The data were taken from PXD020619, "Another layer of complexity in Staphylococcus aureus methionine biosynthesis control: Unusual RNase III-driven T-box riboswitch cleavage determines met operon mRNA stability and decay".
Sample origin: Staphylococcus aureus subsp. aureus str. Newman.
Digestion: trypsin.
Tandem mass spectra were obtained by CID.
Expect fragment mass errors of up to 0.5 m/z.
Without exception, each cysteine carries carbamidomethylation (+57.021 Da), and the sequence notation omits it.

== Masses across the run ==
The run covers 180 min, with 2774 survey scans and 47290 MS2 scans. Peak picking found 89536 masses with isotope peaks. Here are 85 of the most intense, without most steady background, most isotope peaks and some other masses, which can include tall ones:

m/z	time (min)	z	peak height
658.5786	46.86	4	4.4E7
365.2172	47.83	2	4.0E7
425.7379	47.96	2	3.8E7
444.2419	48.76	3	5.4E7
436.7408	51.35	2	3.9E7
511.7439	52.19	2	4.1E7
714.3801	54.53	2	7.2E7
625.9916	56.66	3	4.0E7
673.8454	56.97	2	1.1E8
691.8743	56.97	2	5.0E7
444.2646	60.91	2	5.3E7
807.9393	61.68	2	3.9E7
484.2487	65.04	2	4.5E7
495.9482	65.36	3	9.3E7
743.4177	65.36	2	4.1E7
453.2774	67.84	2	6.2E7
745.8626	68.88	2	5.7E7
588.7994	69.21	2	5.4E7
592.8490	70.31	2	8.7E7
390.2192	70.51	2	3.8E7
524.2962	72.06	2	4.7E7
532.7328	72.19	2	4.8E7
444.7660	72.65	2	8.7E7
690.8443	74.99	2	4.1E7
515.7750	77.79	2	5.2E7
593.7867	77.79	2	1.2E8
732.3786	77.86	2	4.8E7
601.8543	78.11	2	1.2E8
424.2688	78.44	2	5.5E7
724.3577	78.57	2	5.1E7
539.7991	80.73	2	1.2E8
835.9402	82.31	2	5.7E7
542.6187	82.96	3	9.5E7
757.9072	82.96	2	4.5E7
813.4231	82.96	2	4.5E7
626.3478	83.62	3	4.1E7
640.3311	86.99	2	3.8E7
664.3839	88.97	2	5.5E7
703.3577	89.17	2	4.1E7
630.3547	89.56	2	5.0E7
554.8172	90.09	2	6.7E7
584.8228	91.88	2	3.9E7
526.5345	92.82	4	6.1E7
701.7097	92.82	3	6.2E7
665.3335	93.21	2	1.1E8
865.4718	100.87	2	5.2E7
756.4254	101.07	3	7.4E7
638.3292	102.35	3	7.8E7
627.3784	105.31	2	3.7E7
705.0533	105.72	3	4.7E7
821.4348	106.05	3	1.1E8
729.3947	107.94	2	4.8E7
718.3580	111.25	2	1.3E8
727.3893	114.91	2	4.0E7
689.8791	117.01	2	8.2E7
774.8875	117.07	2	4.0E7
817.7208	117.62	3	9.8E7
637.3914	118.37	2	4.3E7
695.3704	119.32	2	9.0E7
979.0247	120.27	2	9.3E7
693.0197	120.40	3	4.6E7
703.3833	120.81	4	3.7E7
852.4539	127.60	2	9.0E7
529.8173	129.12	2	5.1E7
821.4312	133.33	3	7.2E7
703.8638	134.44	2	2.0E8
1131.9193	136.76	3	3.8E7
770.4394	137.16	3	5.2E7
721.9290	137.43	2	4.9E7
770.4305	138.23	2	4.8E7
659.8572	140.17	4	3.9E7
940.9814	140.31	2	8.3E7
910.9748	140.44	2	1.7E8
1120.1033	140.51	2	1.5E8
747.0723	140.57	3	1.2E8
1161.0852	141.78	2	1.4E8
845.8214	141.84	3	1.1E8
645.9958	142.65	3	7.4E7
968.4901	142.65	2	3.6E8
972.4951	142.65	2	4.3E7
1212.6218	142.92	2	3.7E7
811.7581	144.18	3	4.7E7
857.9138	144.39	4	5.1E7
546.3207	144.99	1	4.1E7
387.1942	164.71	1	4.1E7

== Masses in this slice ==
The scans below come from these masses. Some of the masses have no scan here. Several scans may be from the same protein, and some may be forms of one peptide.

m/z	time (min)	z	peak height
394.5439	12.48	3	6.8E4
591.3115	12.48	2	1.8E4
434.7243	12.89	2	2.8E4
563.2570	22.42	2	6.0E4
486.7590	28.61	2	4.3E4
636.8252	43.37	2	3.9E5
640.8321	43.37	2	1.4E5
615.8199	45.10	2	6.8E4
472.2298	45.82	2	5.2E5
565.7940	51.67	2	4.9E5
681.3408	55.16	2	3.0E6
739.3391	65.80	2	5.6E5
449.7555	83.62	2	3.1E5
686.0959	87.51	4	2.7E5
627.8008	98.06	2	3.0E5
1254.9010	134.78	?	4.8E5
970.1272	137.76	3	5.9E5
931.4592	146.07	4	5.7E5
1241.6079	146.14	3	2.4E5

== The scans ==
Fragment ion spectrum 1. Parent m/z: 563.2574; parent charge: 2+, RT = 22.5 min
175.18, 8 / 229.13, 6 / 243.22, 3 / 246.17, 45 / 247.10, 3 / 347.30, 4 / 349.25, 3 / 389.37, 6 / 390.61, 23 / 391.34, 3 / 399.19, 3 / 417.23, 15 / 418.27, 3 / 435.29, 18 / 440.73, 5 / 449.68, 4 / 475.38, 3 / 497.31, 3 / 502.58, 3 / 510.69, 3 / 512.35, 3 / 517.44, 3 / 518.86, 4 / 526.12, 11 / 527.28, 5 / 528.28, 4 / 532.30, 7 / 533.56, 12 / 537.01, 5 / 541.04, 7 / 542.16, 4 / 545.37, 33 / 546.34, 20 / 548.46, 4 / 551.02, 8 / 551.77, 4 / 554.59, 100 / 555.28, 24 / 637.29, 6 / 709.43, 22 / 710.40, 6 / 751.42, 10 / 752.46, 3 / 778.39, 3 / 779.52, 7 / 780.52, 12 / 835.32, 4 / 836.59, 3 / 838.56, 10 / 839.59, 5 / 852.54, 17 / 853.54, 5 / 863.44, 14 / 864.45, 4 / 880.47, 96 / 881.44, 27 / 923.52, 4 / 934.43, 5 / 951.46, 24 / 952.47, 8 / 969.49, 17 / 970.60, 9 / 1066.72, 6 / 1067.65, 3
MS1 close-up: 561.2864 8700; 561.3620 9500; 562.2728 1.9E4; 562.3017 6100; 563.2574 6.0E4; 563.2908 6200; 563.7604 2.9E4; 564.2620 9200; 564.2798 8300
Plausible peptides:
* RMEGYNEAR 98%
Source protein: Ribosomal silencing factor RsfS (rsfS, A0A0H3K8T6)
Matched peaks: 175.18 y1, 246.17 y2, 389.37 a3, 399.19 b3-H2O, 417.23 b3, 418.27 b3 13C, 554.59 parent-H2O++, 637.29 b5, 709.43 y6, 710.40 y6 13C, 751.42 b6, 752.46 b6 13C, 838.56 y7, 839.59 y7 13C, 863.44 b7-NH3, 864.45 b7-NH3 13C, 880.47 b7, 881.44 b7 13C, 923.52 a8, 934.43 b8-NH3, 951.46 b8, 969.49 y8, 970.60 y8 13C

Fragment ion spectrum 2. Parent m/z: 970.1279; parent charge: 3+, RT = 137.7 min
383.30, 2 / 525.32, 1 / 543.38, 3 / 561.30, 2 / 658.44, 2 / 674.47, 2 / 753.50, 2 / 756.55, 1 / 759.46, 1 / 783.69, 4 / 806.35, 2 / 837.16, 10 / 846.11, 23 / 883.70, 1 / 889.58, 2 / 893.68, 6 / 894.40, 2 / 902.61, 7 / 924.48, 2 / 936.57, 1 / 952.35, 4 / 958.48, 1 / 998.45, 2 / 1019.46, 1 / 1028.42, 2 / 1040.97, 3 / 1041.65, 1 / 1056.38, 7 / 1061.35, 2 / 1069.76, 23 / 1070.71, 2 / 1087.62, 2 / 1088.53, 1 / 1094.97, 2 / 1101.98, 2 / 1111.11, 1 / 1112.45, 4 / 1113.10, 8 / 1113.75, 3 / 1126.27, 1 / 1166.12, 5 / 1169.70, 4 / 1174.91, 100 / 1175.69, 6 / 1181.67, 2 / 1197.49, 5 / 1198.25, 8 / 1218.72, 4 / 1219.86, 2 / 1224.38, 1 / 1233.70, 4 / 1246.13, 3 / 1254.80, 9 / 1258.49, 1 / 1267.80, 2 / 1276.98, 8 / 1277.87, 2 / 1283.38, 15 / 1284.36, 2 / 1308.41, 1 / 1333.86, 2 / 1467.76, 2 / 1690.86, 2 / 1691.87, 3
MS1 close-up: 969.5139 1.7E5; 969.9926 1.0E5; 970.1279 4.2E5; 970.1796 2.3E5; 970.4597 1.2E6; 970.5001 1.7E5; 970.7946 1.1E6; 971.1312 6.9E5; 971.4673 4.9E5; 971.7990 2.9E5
Plausible peptides:
* ETIGCPIGNYIPEWNDLVYHQDFK 99%
Source protein: Glutamate synthase, small subunit (gltD, A0A0H3K6D0)
Matched peaks: 543.38 b5-H2O, 783.69 y19+++, 846.11 y13++, 902.61 y14++, 924.48 b9-H2O, 1040.97 y16++, 1069.76 y17++, 1087.62 b10-H2O, 1088.53 b10-H2O 13C, 1174.91 y19++, 1218.72 b11, 1219.86 b11 13C, 1254.80 y20++, 1283.38 y21++

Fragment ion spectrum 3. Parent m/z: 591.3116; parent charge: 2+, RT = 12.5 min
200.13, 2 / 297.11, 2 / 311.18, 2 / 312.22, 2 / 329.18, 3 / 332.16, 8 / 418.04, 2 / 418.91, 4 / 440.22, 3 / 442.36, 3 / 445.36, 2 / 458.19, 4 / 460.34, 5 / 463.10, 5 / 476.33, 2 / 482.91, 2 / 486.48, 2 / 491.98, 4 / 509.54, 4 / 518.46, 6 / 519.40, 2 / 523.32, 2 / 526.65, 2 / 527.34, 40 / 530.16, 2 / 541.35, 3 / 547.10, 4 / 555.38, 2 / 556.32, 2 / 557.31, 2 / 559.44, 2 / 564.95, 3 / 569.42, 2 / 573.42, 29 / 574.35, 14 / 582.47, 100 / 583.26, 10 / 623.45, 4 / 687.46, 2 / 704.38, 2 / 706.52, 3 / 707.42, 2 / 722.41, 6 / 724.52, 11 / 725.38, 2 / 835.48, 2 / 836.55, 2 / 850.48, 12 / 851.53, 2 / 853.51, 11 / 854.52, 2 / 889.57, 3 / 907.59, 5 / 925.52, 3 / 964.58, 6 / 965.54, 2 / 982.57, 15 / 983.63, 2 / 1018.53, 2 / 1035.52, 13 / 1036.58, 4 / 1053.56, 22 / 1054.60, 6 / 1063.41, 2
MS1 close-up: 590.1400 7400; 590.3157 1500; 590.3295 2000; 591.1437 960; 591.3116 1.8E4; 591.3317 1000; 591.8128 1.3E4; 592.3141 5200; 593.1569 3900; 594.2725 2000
Plausible peptides:
* KAEETYKGQK 99%
Source protein: Uncharacterized protein (NWMN_0364, A0A0H3K685)
Matched peaks: 311.18 b3-H2O, 329.18 b3, 332.16 y3, 440.22 b4-H2O, 442.36 y4-H2O, 458.19 b4, 460.34 y4, 491.98 y8++, 527.34 y9++, 541.35 b5-H2O, 559.44 b5, 582.47 parent-H2O++, 623.45 y5, 704.38 b6-H2O, 706.52 y6-H2O, 722.41 b6, 724.52 y6, 725.38 y6 13C, 835.48 y7-H2O, 850.48 b7, 851.53 b7 13C, 853.51 y7, 854.52 y7 13C, 889.57 b8-H2O, 907.59 b8, 964.58 y8-H2O, 982.57 y8, 983.63 y8 13C, 1035.52 b9, 1053.56 y9, 1054.60 y9 13C

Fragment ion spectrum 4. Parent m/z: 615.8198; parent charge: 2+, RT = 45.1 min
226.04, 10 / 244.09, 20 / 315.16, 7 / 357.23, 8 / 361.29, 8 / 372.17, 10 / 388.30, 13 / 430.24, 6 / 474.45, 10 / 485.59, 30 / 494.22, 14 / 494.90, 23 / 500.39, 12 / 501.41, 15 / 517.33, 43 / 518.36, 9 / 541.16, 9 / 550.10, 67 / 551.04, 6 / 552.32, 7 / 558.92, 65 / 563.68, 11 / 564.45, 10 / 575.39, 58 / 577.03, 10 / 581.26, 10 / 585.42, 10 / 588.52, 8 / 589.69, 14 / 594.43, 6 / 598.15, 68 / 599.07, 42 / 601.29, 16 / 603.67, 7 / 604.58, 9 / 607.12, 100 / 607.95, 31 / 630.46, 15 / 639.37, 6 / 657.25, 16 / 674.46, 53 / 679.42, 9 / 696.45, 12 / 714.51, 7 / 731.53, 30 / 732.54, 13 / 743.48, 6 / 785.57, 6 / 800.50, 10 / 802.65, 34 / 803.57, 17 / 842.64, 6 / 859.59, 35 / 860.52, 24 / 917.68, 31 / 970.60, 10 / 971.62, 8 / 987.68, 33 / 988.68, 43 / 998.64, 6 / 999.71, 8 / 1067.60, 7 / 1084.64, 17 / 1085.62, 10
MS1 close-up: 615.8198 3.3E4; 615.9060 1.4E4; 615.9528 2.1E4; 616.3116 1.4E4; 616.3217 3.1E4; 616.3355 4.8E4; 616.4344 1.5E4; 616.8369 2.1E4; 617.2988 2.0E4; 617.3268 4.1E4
Plausible peptides:
* NEQQTIEQIK 99%
Source protein: Uncharacterized protein (NWMN_1768, A0A0H3KDM7)
Matched peaks: 244.09 b2, 372.17 b3, 388.30 y3, 430.24 y7++, 500.39 b4 or y4-NH3, 517.33 y4, 518.36 y4 13C, 558.92 y9++, 601.29 b5, 607.12 parent-H2O++, 630.46 y5, 696.45 b6-H2O, 731.53 y6, 732.54 y6 13C, 842.64 y7-NH3, 859.59 y7, 860.52 y7 13C, 970.60 y8-NH3, 987.68 y8, 1067.60 b9-NH3, 1084.64 b9, 1085.62 b9 13C

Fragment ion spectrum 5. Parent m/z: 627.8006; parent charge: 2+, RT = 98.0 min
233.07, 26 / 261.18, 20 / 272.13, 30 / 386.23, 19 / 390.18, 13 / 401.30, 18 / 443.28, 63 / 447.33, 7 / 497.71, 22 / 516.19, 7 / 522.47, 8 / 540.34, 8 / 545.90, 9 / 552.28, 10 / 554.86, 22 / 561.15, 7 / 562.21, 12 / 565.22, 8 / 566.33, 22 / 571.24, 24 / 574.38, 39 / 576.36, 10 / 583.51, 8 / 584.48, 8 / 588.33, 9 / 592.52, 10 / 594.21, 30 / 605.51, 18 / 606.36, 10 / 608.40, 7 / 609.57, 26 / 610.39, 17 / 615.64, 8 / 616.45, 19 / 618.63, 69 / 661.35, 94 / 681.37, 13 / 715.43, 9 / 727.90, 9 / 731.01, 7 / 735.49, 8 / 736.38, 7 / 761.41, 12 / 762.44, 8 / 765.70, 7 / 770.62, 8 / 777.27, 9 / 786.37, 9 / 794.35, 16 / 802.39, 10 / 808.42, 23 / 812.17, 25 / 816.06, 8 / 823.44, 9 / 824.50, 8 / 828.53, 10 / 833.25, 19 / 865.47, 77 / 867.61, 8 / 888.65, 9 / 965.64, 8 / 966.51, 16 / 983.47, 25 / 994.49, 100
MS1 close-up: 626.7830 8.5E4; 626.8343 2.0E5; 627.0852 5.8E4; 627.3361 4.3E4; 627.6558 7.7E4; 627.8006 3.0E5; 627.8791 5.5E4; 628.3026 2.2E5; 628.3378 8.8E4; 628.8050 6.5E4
Plausible peptides:
* LFEGFSMGNPR 99%
Source protein: Uncharacterized protein (NWMN_0842, A0A0H3K7S4)
Matched peaks: 261.18 b2, 272.13 y2, 386.23 y3, 390.18 b3, 443.28 y4, 447.33 b4, 566.33 a5, 574.38 y5, 576.36 b5-H2O, 594.21 b5, 618.63 parent-H2O++, 661.35 y6, 681.37 b6, 794.35 b7-H2O, 808.42 y7, 865.47 y8, 966.51 b9-NH3, 983.47 b9, 994.49 y9

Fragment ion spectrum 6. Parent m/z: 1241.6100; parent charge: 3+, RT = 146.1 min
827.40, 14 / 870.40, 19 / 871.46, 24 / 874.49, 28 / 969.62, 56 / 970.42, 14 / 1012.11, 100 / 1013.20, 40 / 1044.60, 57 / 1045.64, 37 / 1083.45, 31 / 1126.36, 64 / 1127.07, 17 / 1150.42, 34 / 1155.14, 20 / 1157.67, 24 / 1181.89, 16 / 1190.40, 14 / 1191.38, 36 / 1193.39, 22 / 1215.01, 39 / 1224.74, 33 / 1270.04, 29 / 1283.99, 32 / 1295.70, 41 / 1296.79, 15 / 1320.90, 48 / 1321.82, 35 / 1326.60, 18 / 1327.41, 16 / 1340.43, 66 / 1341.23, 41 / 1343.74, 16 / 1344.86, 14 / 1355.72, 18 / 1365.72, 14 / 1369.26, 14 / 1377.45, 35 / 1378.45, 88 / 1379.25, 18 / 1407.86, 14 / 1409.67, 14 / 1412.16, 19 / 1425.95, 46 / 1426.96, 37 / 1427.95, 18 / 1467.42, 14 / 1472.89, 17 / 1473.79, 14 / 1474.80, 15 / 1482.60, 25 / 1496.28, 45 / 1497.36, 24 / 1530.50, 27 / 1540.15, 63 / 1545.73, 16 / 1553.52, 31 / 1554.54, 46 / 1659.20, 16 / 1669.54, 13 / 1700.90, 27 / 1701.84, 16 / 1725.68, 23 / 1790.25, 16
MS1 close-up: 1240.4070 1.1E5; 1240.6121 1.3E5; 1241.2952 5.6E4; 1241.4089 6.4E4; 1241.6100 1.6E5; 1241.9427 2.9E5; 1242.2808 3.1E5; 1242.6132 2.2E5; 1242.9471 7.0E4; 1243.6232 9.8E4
Plausible peptides:
* FIEDIDHVNPDEVRVEDIDEWIGLLDQLEEK 90%
Source protein: Uncharacterized protein (NWMN_1768, A0A0H3KDM7)
Matched peaks: 870.40 b7, 874.49 y7, 969.62 b8, 1012.11 b17++, 1044.60 y9, 1045.64 y9 13C, 1083.45 b9, 1126.36 b19++, 1150.42 y19++, 1155.14 y29+++, 1157.67 y10, 1215.01 y20++, 1283.99 b21++, 1295.70 b11, 1296.79 b11 13C, 1320.90 y22++, 1340.43 b22++, 1343.74 y11, 1344.86 y11 13C, 1472.89 y12, 1473.79 y12 13C, 1530.50 b26-H2O++, 1553.52 y26++, 1700.90 y14, 1701.84 y14 13C

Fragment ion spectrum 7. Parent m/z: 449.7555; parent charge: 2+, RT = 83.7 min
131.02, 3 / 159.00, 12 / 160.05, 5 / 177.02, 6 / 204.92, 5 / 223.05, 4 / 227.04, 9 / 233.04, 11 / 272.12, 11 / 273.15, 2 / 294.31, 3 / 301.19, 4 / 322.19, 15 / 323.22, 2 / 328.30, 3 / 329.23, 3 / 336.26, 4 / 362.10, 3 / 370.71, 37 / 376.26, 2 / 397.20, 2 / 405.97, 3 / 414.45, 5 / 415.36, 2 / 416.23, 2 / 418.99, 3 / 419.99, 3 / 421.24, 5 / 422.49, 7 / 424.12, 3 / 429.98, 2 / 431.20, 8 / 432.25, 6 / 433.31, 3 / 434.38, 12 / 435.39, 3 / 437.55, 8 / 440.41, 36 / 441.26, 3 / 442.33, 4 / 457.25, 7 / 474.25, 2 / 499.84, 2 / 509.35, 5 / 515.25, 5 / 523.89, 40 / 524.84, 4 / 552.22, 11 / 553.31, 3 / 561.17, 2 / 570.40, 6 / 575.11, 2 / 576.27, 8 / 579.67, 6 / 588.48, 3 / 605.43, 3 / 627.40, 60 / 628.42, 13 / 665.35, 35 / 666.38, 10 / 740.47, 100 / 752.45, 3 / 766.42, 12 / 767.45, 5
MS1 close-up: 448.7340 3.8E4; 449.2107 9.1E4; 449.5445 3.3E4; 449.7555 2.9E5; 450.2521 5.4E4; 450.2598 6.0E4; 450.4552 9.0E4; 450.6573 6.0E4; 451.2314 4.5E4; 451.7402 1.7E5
Plausible peptides:
* SALGIYFK 70%
* another sequence or form 30%
Matched peaks: 131.02 a2, 159.00 b2, 272.12 b3, 294.31 y2, 301.19 a4, 329.23 b4, 370.71 y6++, 440.41 parent-H2O++, 442.33 b5, 457.25 y3, 570.40 y4, 605.43 b6, 627.40 y5, 628.42 y5 13C, 740.47 y6, 752.45 b7

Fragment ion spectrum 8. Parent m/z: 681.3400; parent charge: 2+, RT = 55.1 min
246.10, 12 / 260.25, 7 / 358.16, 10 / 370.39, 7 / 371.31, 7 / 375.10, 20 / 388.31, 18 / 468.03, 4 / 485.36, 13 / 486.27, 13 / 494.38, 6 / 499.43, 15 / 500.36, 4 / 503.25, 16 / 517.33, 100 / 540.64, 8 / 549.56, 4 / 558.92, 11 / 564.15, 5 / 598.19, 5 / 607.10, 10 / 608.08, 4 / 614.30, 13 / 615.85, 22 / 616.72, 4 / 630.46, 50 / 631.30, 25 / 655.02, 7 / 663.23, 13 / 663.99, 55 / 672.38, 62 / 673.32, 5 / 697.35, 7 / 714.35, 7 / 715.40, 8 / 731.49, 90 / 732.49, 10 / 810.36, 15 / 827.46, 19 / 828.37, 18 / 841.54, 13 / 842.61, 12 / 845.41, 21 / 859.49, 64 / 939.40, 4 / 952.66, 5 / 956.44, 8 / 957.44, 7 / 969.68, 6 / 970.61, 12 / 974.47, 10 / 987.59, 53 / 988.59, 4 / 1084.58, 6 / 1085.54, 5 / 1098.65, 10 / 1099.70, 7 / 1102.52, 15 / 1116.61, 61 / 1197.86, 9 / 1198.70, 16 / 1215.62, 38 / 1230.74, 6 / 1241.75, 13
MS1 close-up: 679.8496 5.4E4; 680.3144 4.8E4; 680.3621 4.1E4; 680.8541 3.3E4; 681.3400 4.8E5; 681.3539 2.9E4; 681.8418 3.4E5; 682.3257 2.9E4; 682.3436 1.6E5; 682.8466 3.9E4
Relative to scan 4, the neutral mass is about 131.04 Da heavier. Shared peaks include scan 4's y3, y4, y5, y6, y7, y8 and y9++. Shifted by that mass: scan 4's b2 to 375.10 (b3 here), b3 to 503.25 (b4 here), b9 to 1215.62 (b10 here).
Plausible peptides:
* MNEQQTIEQIK 99%
Source protein: Uncharacterized protein (NWMN_1768, A0A0H3KDM7)
Matched peaks: 246.10 b2, 260.25 y2, 358.16 b3-NH3, 370.39 y3-H2O, 375.10 b3, 388.31 y3, 485.36 b4-H2O or y8-H2O++, 486.27 b4-NH3, 494.38 y8++, 499.43 y4-H2O, 503.25 b4, 517.33 y4, 558.92 y9++, 607.10 y10-H2O++, 614.30 b5-NH3, 615.85 y10++, 630.46 y5, 631.30 b5, 672.38 parent-H2O++, 715.40 b6-NH3, 731.49 y6, 732.49 y6 13C, 827.46 b7-H2O, 841.54 y7-H2O, 845.41 b7, 859.49 y7, 956.44 b8-H2O, 969.68 y8-H2O, 970.61 y8-NH3, 974.47 b8, 987.59 y8, 988.59 y8 13C, 1084.58 b9-H2O, 1098.65 y9-H2O, 1102.52 b9, 1116.61 y9, 1215.62 b10, 1230.74 y10

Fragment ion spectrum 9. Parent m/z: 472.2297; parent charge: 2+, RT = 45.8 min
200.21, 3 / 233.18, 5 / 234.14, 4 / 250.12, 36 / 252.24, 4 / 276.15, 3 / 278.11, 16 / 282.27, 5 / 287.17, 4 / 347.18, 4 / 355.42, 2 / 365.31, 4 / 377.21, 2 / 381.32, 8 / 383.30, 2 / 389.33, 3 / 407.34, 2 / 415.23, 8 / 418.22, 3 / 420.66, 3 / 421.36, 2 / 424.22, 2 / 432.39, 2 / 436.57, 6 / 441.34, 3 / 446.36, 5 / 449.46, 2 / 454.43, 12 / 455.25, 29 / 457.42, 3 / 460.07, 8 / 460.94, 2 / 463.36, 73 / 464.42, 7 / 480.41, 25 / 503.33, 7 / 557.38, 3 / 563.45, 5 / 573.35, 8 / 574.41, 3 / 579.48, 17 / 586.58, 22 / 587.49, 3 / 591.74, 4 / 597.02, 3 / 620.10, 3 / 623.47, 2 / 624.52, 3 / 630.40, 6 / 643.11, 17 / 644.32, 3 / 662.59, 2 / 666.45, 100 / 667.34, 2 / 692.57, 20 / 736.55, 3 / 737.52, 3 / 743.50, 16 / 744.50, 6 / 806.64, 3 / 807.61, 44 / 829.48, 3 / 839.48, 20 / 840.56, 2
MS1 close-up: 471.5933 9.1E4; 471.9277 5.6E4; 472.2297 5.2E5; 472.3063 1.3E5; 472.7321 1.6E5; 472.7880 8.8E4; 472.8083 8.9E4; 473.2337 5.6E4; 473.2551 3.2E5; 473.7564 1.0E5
Plausible peptides:
* NYYNIEK 90%
Source protein: Ribosomal silencing factor RsfS (rsfS, A0A0H3K8T6)
Matched peaks: 250.12 a2, 276.15 y2, 278.11 b2, 389.33 y3, 424.22 b3-NH3, 441.34 b3, 463.36 parent-H2O++, 503.33 y4, 666.45 y5, 667.34 y5 13C, 829.48 y6

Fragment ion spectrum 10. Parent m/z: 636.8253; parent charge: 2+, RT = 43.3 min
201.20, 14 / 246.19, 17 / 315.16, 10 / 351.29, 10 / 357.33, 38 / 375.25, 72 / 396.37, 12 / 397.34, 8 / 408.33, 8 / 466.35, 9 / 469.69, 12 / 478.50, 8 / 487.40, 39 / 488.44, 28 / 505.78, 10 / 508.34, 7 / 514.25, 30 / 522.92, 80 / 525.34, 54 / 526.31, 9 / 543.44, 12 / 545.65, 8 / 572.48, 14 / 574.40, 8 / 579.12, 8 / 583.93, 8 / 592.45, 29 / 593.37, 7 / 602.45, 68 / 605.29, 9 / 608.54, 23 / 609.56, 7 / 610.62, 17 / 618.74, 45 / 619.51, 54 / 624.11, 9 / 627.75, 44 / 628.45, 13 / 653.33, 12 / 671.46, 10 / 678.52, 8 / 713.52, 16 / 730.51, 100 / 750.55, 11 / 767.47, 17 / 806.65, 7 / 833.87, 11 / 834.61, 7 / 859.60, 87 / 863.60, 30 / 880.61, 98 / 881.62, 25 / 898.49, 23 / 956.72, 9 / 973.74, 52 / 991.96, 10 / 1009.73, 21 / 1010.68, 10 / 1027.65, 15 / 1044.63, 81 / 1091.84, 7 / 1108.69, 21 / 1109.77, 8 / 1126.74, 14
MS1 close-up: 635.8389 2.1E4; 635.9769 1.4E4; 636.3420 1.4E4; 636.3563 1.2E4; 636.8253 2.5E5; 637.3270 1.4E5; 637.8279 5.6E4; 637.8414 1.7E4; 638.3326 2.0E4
Plausible peptides:
* EVANEQNIEVK 99%
Source protein: Ribosomal silencing factor RsfS (rsfS, A0A0H3K8T6)
Matched peaks: 201.20 a2, 246.19 y2, 375.25 y3, 396.37 b4-H2O, 487.40 y8++, 488.44 y4, 522.92 y9++, 525.34 b5-H2O, 543.44 b5, 572.48 y10++, 602.45 y5, 627.75 parent-H2O++, 653.33 b6-H2O, 671.46 b6, 713.52 y6-NH3, 730.51 y6, 767.47 b7-H2O, 859.60 y7, 898.49 b8, 973.74 y8, 1027.65 b9, 1044.63 y9, 1108.69 b10-H2O, 1109.77 b10-H2O 13C, 1126.74 b10 or y10-NH3

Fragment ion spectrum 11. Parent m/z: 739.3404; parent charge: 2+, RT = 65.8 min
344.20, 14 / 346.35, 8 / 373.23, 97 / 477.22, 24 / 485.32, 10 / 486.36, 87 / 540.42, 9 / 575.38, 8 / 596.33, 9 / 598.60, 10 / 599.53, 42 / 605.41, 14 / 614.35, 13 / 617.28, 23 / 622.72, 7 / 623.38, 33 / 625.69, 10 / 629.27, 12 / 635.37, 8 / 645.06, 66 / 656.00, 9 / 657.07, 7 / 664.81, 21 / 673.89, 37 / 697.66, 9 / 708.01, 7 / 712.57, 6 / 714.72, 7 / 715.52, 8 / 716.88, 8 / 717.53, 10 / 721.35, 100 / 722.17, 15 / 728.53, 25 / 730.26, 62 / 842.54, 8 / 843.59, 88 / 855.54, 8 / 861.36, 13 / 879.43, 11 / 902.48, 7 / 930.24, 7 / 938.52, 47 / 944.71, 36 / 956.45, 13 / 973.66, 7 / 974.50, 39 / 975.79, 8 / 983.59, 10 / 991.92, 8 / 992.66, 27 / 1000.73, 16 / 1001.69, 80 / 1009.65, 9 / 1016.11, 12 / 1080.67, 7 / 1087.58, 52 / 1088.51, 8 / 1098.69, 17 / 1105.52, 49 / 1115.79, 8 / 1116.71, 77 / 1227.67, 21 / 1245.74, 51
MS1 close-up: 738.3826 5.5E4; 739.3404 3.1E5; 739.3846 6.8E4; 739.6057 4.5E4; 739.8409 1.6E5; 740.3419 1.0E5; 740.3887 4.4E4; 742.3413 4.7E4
Plausible peptides:
* MTEDGTDEIISTR(+10) 99%
Source protein: Global transcriptional regulator Spx (spx, P60378)
Matched peaks: 344.20 b3-H2O, 373.23 y3, 477.22 b4, 486.36 y4, 599.53 y5, 617.28 b6-H2O, 623.38 y11++, 635.37 b6, 673.89 y12++, 728.53 y6, 730.26 parent-H2O++, 843.59 y7, 861.36 b8-H2O, 879.43 b8, 944.71 y8, 974.50 b9-H2O, 983.59 y9-H2O, 992.66 b9, 1001.69 y9, 1087.58 b10-H2O, 1088.51 b10-H2O 13C, 1098.69 y10-H2O, 1105.52 b10, 1116.71 y10, 1227.67 y11-H2O, 1245.74 y11

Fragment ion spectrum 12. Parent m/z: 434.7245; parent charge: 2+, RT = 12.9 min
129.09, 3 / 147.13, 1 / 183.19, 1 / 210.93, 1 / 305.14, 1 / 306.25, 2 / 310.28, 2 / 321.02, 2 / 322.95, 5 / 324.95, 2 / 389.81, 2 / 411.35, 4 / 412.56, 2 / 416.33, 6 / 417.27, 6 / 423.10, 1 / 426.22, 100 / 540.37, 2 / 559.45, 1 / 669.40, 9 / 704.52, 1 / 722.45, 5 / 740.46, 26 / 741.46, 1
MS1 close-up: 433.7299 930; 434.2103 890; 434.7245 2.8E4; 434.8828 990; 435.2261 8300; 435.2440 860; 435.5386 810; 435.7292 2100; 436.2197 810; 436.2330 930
Compared with scan 3, this peptide measures about 313.17 Da lighter. Moved by the same mass: that scan's y5 to 310.28 (y2 here), y6 to 411.35 (y3 here), y7 to 540.37 (y4 here), y8 to 669.40 (y5 here), y9 to 740.46 (y6 here).
Plausible peptides:
* KAEETYK 99%
Source protein: Uncharacterized protein (NWMN_0364, A0A0H3K685)
Matched peaks: 129.09 y1-H2O, 310.28 y2, 411.35 y3, 426.22 parent-H2O++, 540.37 y4, 669.40 y5, 740.46 y6, 741.46 y6 13C

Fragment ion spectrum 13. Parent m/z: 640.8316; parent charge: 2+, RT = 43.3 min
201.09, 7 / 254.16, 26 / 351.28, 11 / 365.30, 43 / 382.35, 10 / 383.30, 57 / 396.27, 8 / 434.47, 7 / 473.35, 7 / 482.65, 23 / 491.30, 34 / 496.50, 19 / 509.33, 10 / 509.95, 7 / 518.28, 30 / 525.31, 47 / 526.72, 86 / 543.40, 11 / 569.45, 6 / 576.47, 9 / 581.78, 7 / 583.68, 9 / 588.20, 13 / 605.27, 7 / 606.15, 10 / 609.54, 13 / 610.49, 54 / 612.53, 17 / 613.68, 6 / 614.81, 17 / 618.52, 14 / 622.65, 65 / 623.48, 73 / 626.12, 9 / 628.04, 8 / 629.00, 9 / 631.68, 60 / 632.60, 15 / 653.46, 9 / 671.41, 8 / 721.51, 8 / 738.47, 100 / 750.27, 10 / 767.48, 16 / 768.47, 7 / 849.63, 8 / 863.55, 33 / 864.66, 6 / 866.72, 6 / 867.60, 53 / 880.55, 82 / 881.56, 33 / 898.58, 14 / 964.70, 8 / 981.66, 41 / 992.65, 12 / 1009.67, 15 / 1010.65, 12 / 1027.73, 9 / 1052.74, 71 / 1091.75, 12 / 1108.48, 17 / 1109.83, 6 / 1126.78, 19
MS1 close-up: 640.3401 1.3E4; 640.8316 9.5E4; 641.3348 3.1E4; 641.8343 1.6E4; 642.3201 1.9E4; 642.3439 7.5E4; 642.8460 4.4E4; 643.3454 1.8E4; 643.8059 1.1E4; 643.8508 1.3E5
Against scan 10, the neutral mass is about 8.01 Da heavier. Shared peaks include that scan's b5, b6, b8 and b9. Shifted by that mass: scan 10's y2 to 254.16, y3 to 383.30, y4 to 496.50, y5 to 610.49, y6 to 738.47.
Plausible peptides:
* EVANEQNIEVK(+8) 99%
Source protein: Ribosomal silencing factor RsfS (rsfS, A0A0H3K8T6)
Matched peaks: 201.09 a2, 254.16 y2, 383.30 y3, 396.27 b4-H2O, 434.47 y7++, 491.30 y8++, 496.50 y4, 525.31 b5-H2O, 543.40 b5, 576.47 y10++, 610.49 y5, 631.68 parent-H2O++, 653.46 b6-H2O, 671.41 b6, 721.51 y6-NH3, 738.47 y6, 767.48 b7-H2O, 849.63 y7-H2O, 867.60 y7, 880.55 b8-H2O, 881.56 b8-H2O 13C, 898.58 b8, 964.70 y8-NH3, 981.66 y8, 1009.67 b9-H2O, 1010.65 b9-H2O 13C, 1027.73 b9, 1052.74 y9, 1109.83 b10-NH3, 1126.78 b10

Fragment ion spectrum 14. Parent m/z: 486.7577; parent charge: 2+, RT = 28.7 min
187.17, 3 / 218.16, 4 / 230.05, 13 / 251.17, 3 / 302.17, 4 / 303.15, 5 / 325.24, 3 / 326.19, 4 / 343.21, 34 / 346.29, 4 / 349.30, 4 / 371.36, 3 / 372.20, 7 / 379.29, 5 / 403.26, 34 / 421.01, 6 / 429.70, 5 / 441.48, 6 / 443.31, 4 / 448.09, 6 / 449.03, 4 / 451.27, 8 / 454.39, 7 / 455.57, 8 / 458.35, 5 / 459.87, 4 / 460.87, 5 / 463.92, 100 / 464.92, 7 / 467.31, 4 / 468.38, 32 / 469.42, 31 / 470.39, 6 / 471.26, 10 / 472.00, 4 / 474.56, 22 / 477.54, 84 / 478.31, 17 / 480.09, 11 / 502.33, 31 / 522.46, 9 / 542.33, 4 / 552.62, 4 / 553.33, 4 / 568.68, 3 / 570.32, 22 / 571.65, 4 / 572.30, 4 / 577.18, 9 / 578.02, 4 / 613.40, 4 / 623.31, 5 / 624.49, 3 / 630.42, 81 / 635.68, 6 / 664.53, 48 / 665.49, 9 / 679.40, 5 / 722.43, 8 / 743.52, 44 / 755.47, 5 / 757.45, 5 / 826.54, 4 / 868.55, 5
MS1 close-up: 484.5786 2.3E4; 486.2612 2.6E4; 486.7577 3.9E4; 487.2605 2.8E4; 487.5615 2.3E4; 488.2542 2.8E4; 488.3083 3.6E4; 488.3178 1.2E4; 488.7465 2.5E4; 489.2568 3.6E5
Plausible peptides:
* NDIQVGQAK 99%
Source protein: Lipoate--protein ligase 1 (SAV1028, A0A0H3JR16)
Matched peaks: 218.16 y2, 230.05 b2, 325.24 b3-H2O, 326.19 b3-NH3, 343.21 b3, 346.29 y3, 403.26 y4, 471.26 b4, 477.54 parent-H2O++, 502.33 y5, 542.33 a5, 553.33 b5-NH3, 570.32 b5, 613.40 y6-NH3, 630.42 y6, 743.52 y7, 755.47 b7, 826.54 b8

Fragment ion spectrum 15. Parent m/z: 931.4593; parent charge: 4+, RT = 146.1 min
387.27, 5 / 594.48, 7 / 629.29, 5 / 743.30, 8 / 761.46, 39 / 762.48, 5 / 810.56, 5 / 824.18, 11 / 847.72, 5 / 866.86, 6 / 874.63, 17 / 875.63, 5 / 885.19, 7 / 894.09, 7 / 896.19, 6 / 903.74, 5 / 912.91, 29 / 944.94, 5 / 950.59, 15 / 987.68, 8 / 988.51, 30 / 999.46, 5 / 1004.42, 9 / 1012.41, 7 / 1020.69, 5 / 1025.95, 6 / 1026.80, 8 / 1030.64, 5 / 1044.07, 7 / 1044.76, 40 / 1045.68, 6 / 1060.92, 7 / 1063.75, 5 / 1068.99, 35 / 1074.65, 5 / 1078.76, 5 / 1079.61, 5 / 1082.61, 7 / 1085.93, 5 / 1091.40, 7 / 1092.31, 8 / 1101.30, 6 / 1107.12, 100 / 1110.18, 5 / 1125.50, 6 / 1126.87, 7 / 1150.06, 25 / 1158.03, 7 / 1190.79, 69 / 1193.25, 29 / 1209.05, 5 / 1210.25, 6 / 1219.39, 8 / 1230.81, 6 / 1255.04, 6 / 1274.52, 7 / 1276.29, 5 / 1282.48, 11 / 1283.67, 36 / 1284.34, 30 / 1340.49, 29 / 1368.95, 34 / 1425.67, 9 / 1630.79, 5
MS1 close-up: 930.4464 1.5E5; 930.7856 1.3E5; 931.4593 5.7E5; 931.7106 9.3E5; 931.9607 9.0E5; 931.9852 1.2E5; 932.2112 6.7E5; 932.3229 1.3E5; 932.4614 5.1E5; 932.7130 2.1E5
The same neutral mass as scan 6, in a different charge state and at about the same time. The peaks in common include scan 6's b21++, b22++, y7 and y9.
Plausible peptides:
* FIEDIDHVNPDEVRVEDIDEWIGLLDQLEEK 90%
Source protein: Uncharacterized protein (NWMN_1768, A0A0H3KDM7)
Matched peaks: 387.27 y3-H2O, 761.46 y6, 874.63 y7, 875.63 y7 13C, 912.91 b23+++ or y23-H2O+++, 950.59 b24+++, 987.68 y8, 988.51 b25+++, 1044.76 y9, 1045.68 y9 13C, 1068.99 b18++, 1107.12 b28+++, 1150.06 y19++ or b29+++, 1190.79 b20++, 1193.25 b30+++, 1283.67 b21++, 1340.49 b22++, 1368.95 b23++, 1425.67 b24++

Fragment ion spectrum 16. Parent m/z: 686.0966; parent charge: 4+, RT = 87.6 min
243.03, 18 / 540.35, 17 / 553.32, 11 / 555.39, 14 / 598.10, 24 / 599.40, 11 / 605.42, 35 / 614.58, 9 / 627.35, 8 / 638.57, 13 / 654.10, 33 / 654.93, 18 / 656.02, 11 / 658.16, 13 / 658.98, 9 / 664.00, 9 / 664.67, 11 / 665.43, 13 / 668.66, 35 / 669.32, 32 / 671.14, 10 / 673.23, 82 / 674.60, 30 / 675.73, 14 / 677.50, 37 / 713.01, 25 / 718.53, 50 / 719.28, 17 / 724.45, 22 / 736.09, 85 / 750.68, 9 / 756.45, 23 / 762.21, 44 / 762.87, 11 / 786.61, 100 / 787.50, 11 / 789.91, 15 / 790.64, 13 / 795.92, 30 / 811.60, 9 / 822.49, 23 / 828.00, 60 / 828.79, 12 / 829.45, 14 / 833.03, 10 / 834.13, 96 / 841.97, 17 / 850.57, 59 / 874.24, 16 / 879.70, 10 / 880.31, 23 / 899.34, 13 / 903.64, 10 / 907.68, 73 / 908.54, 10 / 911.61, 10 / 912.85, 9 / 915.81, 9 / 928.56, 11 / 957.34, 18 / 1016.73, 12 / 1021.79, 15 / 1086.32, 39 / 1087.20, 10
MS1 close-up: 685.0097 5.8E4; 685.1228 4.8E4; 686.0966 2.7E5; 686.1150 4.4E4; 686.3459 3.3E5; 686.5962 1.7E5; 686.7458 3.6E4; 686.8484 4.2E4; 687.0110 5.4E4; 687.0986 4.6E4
Plausible peptides:
* NQNTIEEVNQTYIDAHNIDVVRR 99%
Source protein: Lipoate--protein ligase 1 (SAV1028, A0A0H3JR16)
Matched peaks: 243.03 b2, 540.35 y9++, 553.32 b5-H2O, 605.42 y15+++, 627.35 y5-NH3 or b11-H2O++, 638.57 y16+++, 654.10 y11++, 736.09 y12++, 762.21 y19+++, 786.61 y13++, 795.92 y20+++, 829.45 b7, 834.13 y21+++, 850.57 y14++, 907.68 y15++, 928.56 b8, 957.34 y16++, 1021.79 y17++, 1086.32 y18++

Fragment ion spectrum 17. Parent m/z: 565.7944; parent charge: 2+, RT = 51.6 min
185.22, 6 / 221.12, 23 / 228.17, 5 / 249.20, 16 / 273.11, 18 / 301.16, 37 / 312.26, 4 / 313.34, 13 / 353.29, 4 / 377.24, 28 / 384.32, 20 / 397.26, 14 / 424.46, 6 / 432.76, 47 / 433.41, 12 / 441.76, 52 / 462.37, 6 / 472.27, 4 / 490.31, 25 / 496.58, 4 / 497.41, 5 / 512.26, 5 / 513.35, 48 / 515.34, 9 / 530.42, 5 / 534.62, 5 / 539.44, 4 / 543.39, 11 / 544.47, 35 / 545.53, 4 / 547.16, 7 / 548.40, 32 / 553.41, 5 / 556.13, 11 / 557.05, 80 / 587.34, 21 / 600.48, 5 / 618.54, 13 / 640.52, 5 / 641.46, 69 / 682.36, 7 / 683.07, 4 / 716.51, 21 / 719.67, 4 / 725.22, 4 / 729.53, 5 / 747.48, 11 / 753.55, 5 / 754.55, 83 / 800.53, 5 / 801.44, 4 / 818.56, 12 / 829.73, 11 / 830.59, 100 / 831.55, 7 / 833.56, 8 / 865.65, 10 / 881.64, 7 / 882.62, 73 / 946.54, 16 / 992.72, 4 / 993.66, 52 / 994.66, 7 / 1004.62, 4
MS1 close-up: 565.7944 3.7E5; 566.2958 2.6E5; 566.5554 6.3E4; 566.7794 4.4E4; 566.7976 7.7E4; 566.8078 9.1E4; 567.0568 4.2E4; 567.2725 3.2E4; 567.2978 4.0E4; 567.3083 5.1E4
Plausible peptides:
* TFQLQEAQR(+10) 99%
Source protein: Global transcriptional regulator Spx (spx, P60378)
Matched peaks: 185.22 y1, 221.12 a2, 249.20 b2, 313.34 y2, 377.24 b3, 384.32 y3, 441.76 y7++, 462.37 a4, 472.27 b4-H2O, 490.31 b4, 513.35 y4, 515.34 y8++, 557.05 parent-H2O++, 600.48 b5-H2O, 618.54 b5, 641.46 y5, 729.53 b6-H2O, 747.48 b6, 754.55 y6, 800.53 b7-H2O, 818.56 b7, 882.62 y7, 946.54 b8

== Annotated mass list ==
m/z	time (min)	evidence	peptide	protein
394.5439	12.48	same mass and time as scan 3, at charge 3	KAEETYKGQK	Uncharacterized protein (A0A0H3K685)
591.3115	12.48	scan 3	KAEETYKGQK	Uncharacterized protein (A0A0H3K685)
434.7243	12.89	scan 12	KAEETYK	Uncharacterized protein (A0A0H3K685)
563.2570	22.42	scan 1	RMEGYNEAR	rsfS
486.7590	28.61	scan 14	NDIQVGQAK	SAV1028
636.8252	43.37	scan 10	EVANEQNIEVK	rsfS
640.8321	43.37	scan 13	EVANEQNIEVK(+8)	rsfS
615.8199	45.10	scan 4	NEQQTIEQIK	Uncharacterized protein (A0A0H3KDM7)
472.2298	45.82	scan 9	NYYNIEK	rsfS
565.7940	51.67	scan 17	TFQLQEAQR(+10)	spx
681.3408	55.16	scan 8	MNEQQTIEQIK	Uncharacterized protein (A0A0H3KDM7)
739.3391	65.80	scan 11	MTEDGTDEIISTR(+10)	spx
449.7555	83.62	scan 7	SALGIYFK (uncertain)	-
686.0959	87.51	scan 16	NQNTIEEVNQTYIDAHNIDVVRR	SAV1028
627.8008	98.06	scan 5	LFEGFSMGNPR	Uncharacterized protein (A0A0H3K7S4)
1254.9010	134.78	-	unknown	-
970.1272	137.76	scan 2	ETIGCPIGNYIPEWNDLVYHQDFK	gltD
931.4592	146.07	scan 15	FIEDIDHVNPDEVRVEDIDEWIGLLDQLEEK	Uncharacterized protein (A0A0H3KDM7)
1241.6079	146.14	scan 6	FIEDIDHVNPDEVRVEDIDEWIGLLDQLEEK	Uncharacterized protein (A0A0H3KDM7)

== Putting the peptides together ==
- Scans 1, 9, 10 and 13: 3 peptides of Ribosomal silencing factor RsfS (rsfS, A0A0H3K8T6). These scans cover residues 57-76 and 96-102 of its 117 residues.
- Scans 3 and 12: 2 peptides of Uncharacterized protein (NWMN_0364, A0A0H3K685). These scans cover residues 61-70 of its 190 residues.
- Scans 4, 6, 8 and 15: 3 peptides of Uncharacterized protein (NWMN_1768, A0A0H3KDM7). These scans cover residues 1-11 and 17-47 of its 53 residues.
- Scans 11 and 17: 2 peptides of Global transcriptional regulator Spx (spx, P60378). These scans cover residues 48-60 and 120-128 of its 131 residues.
- Scans 14 and 16: 2 peptides of Lipoate--protein ligase 1 (SAV1028, A0A0H3JR16). These scans cover residues 47-69 and 123-131 of its 328 residues.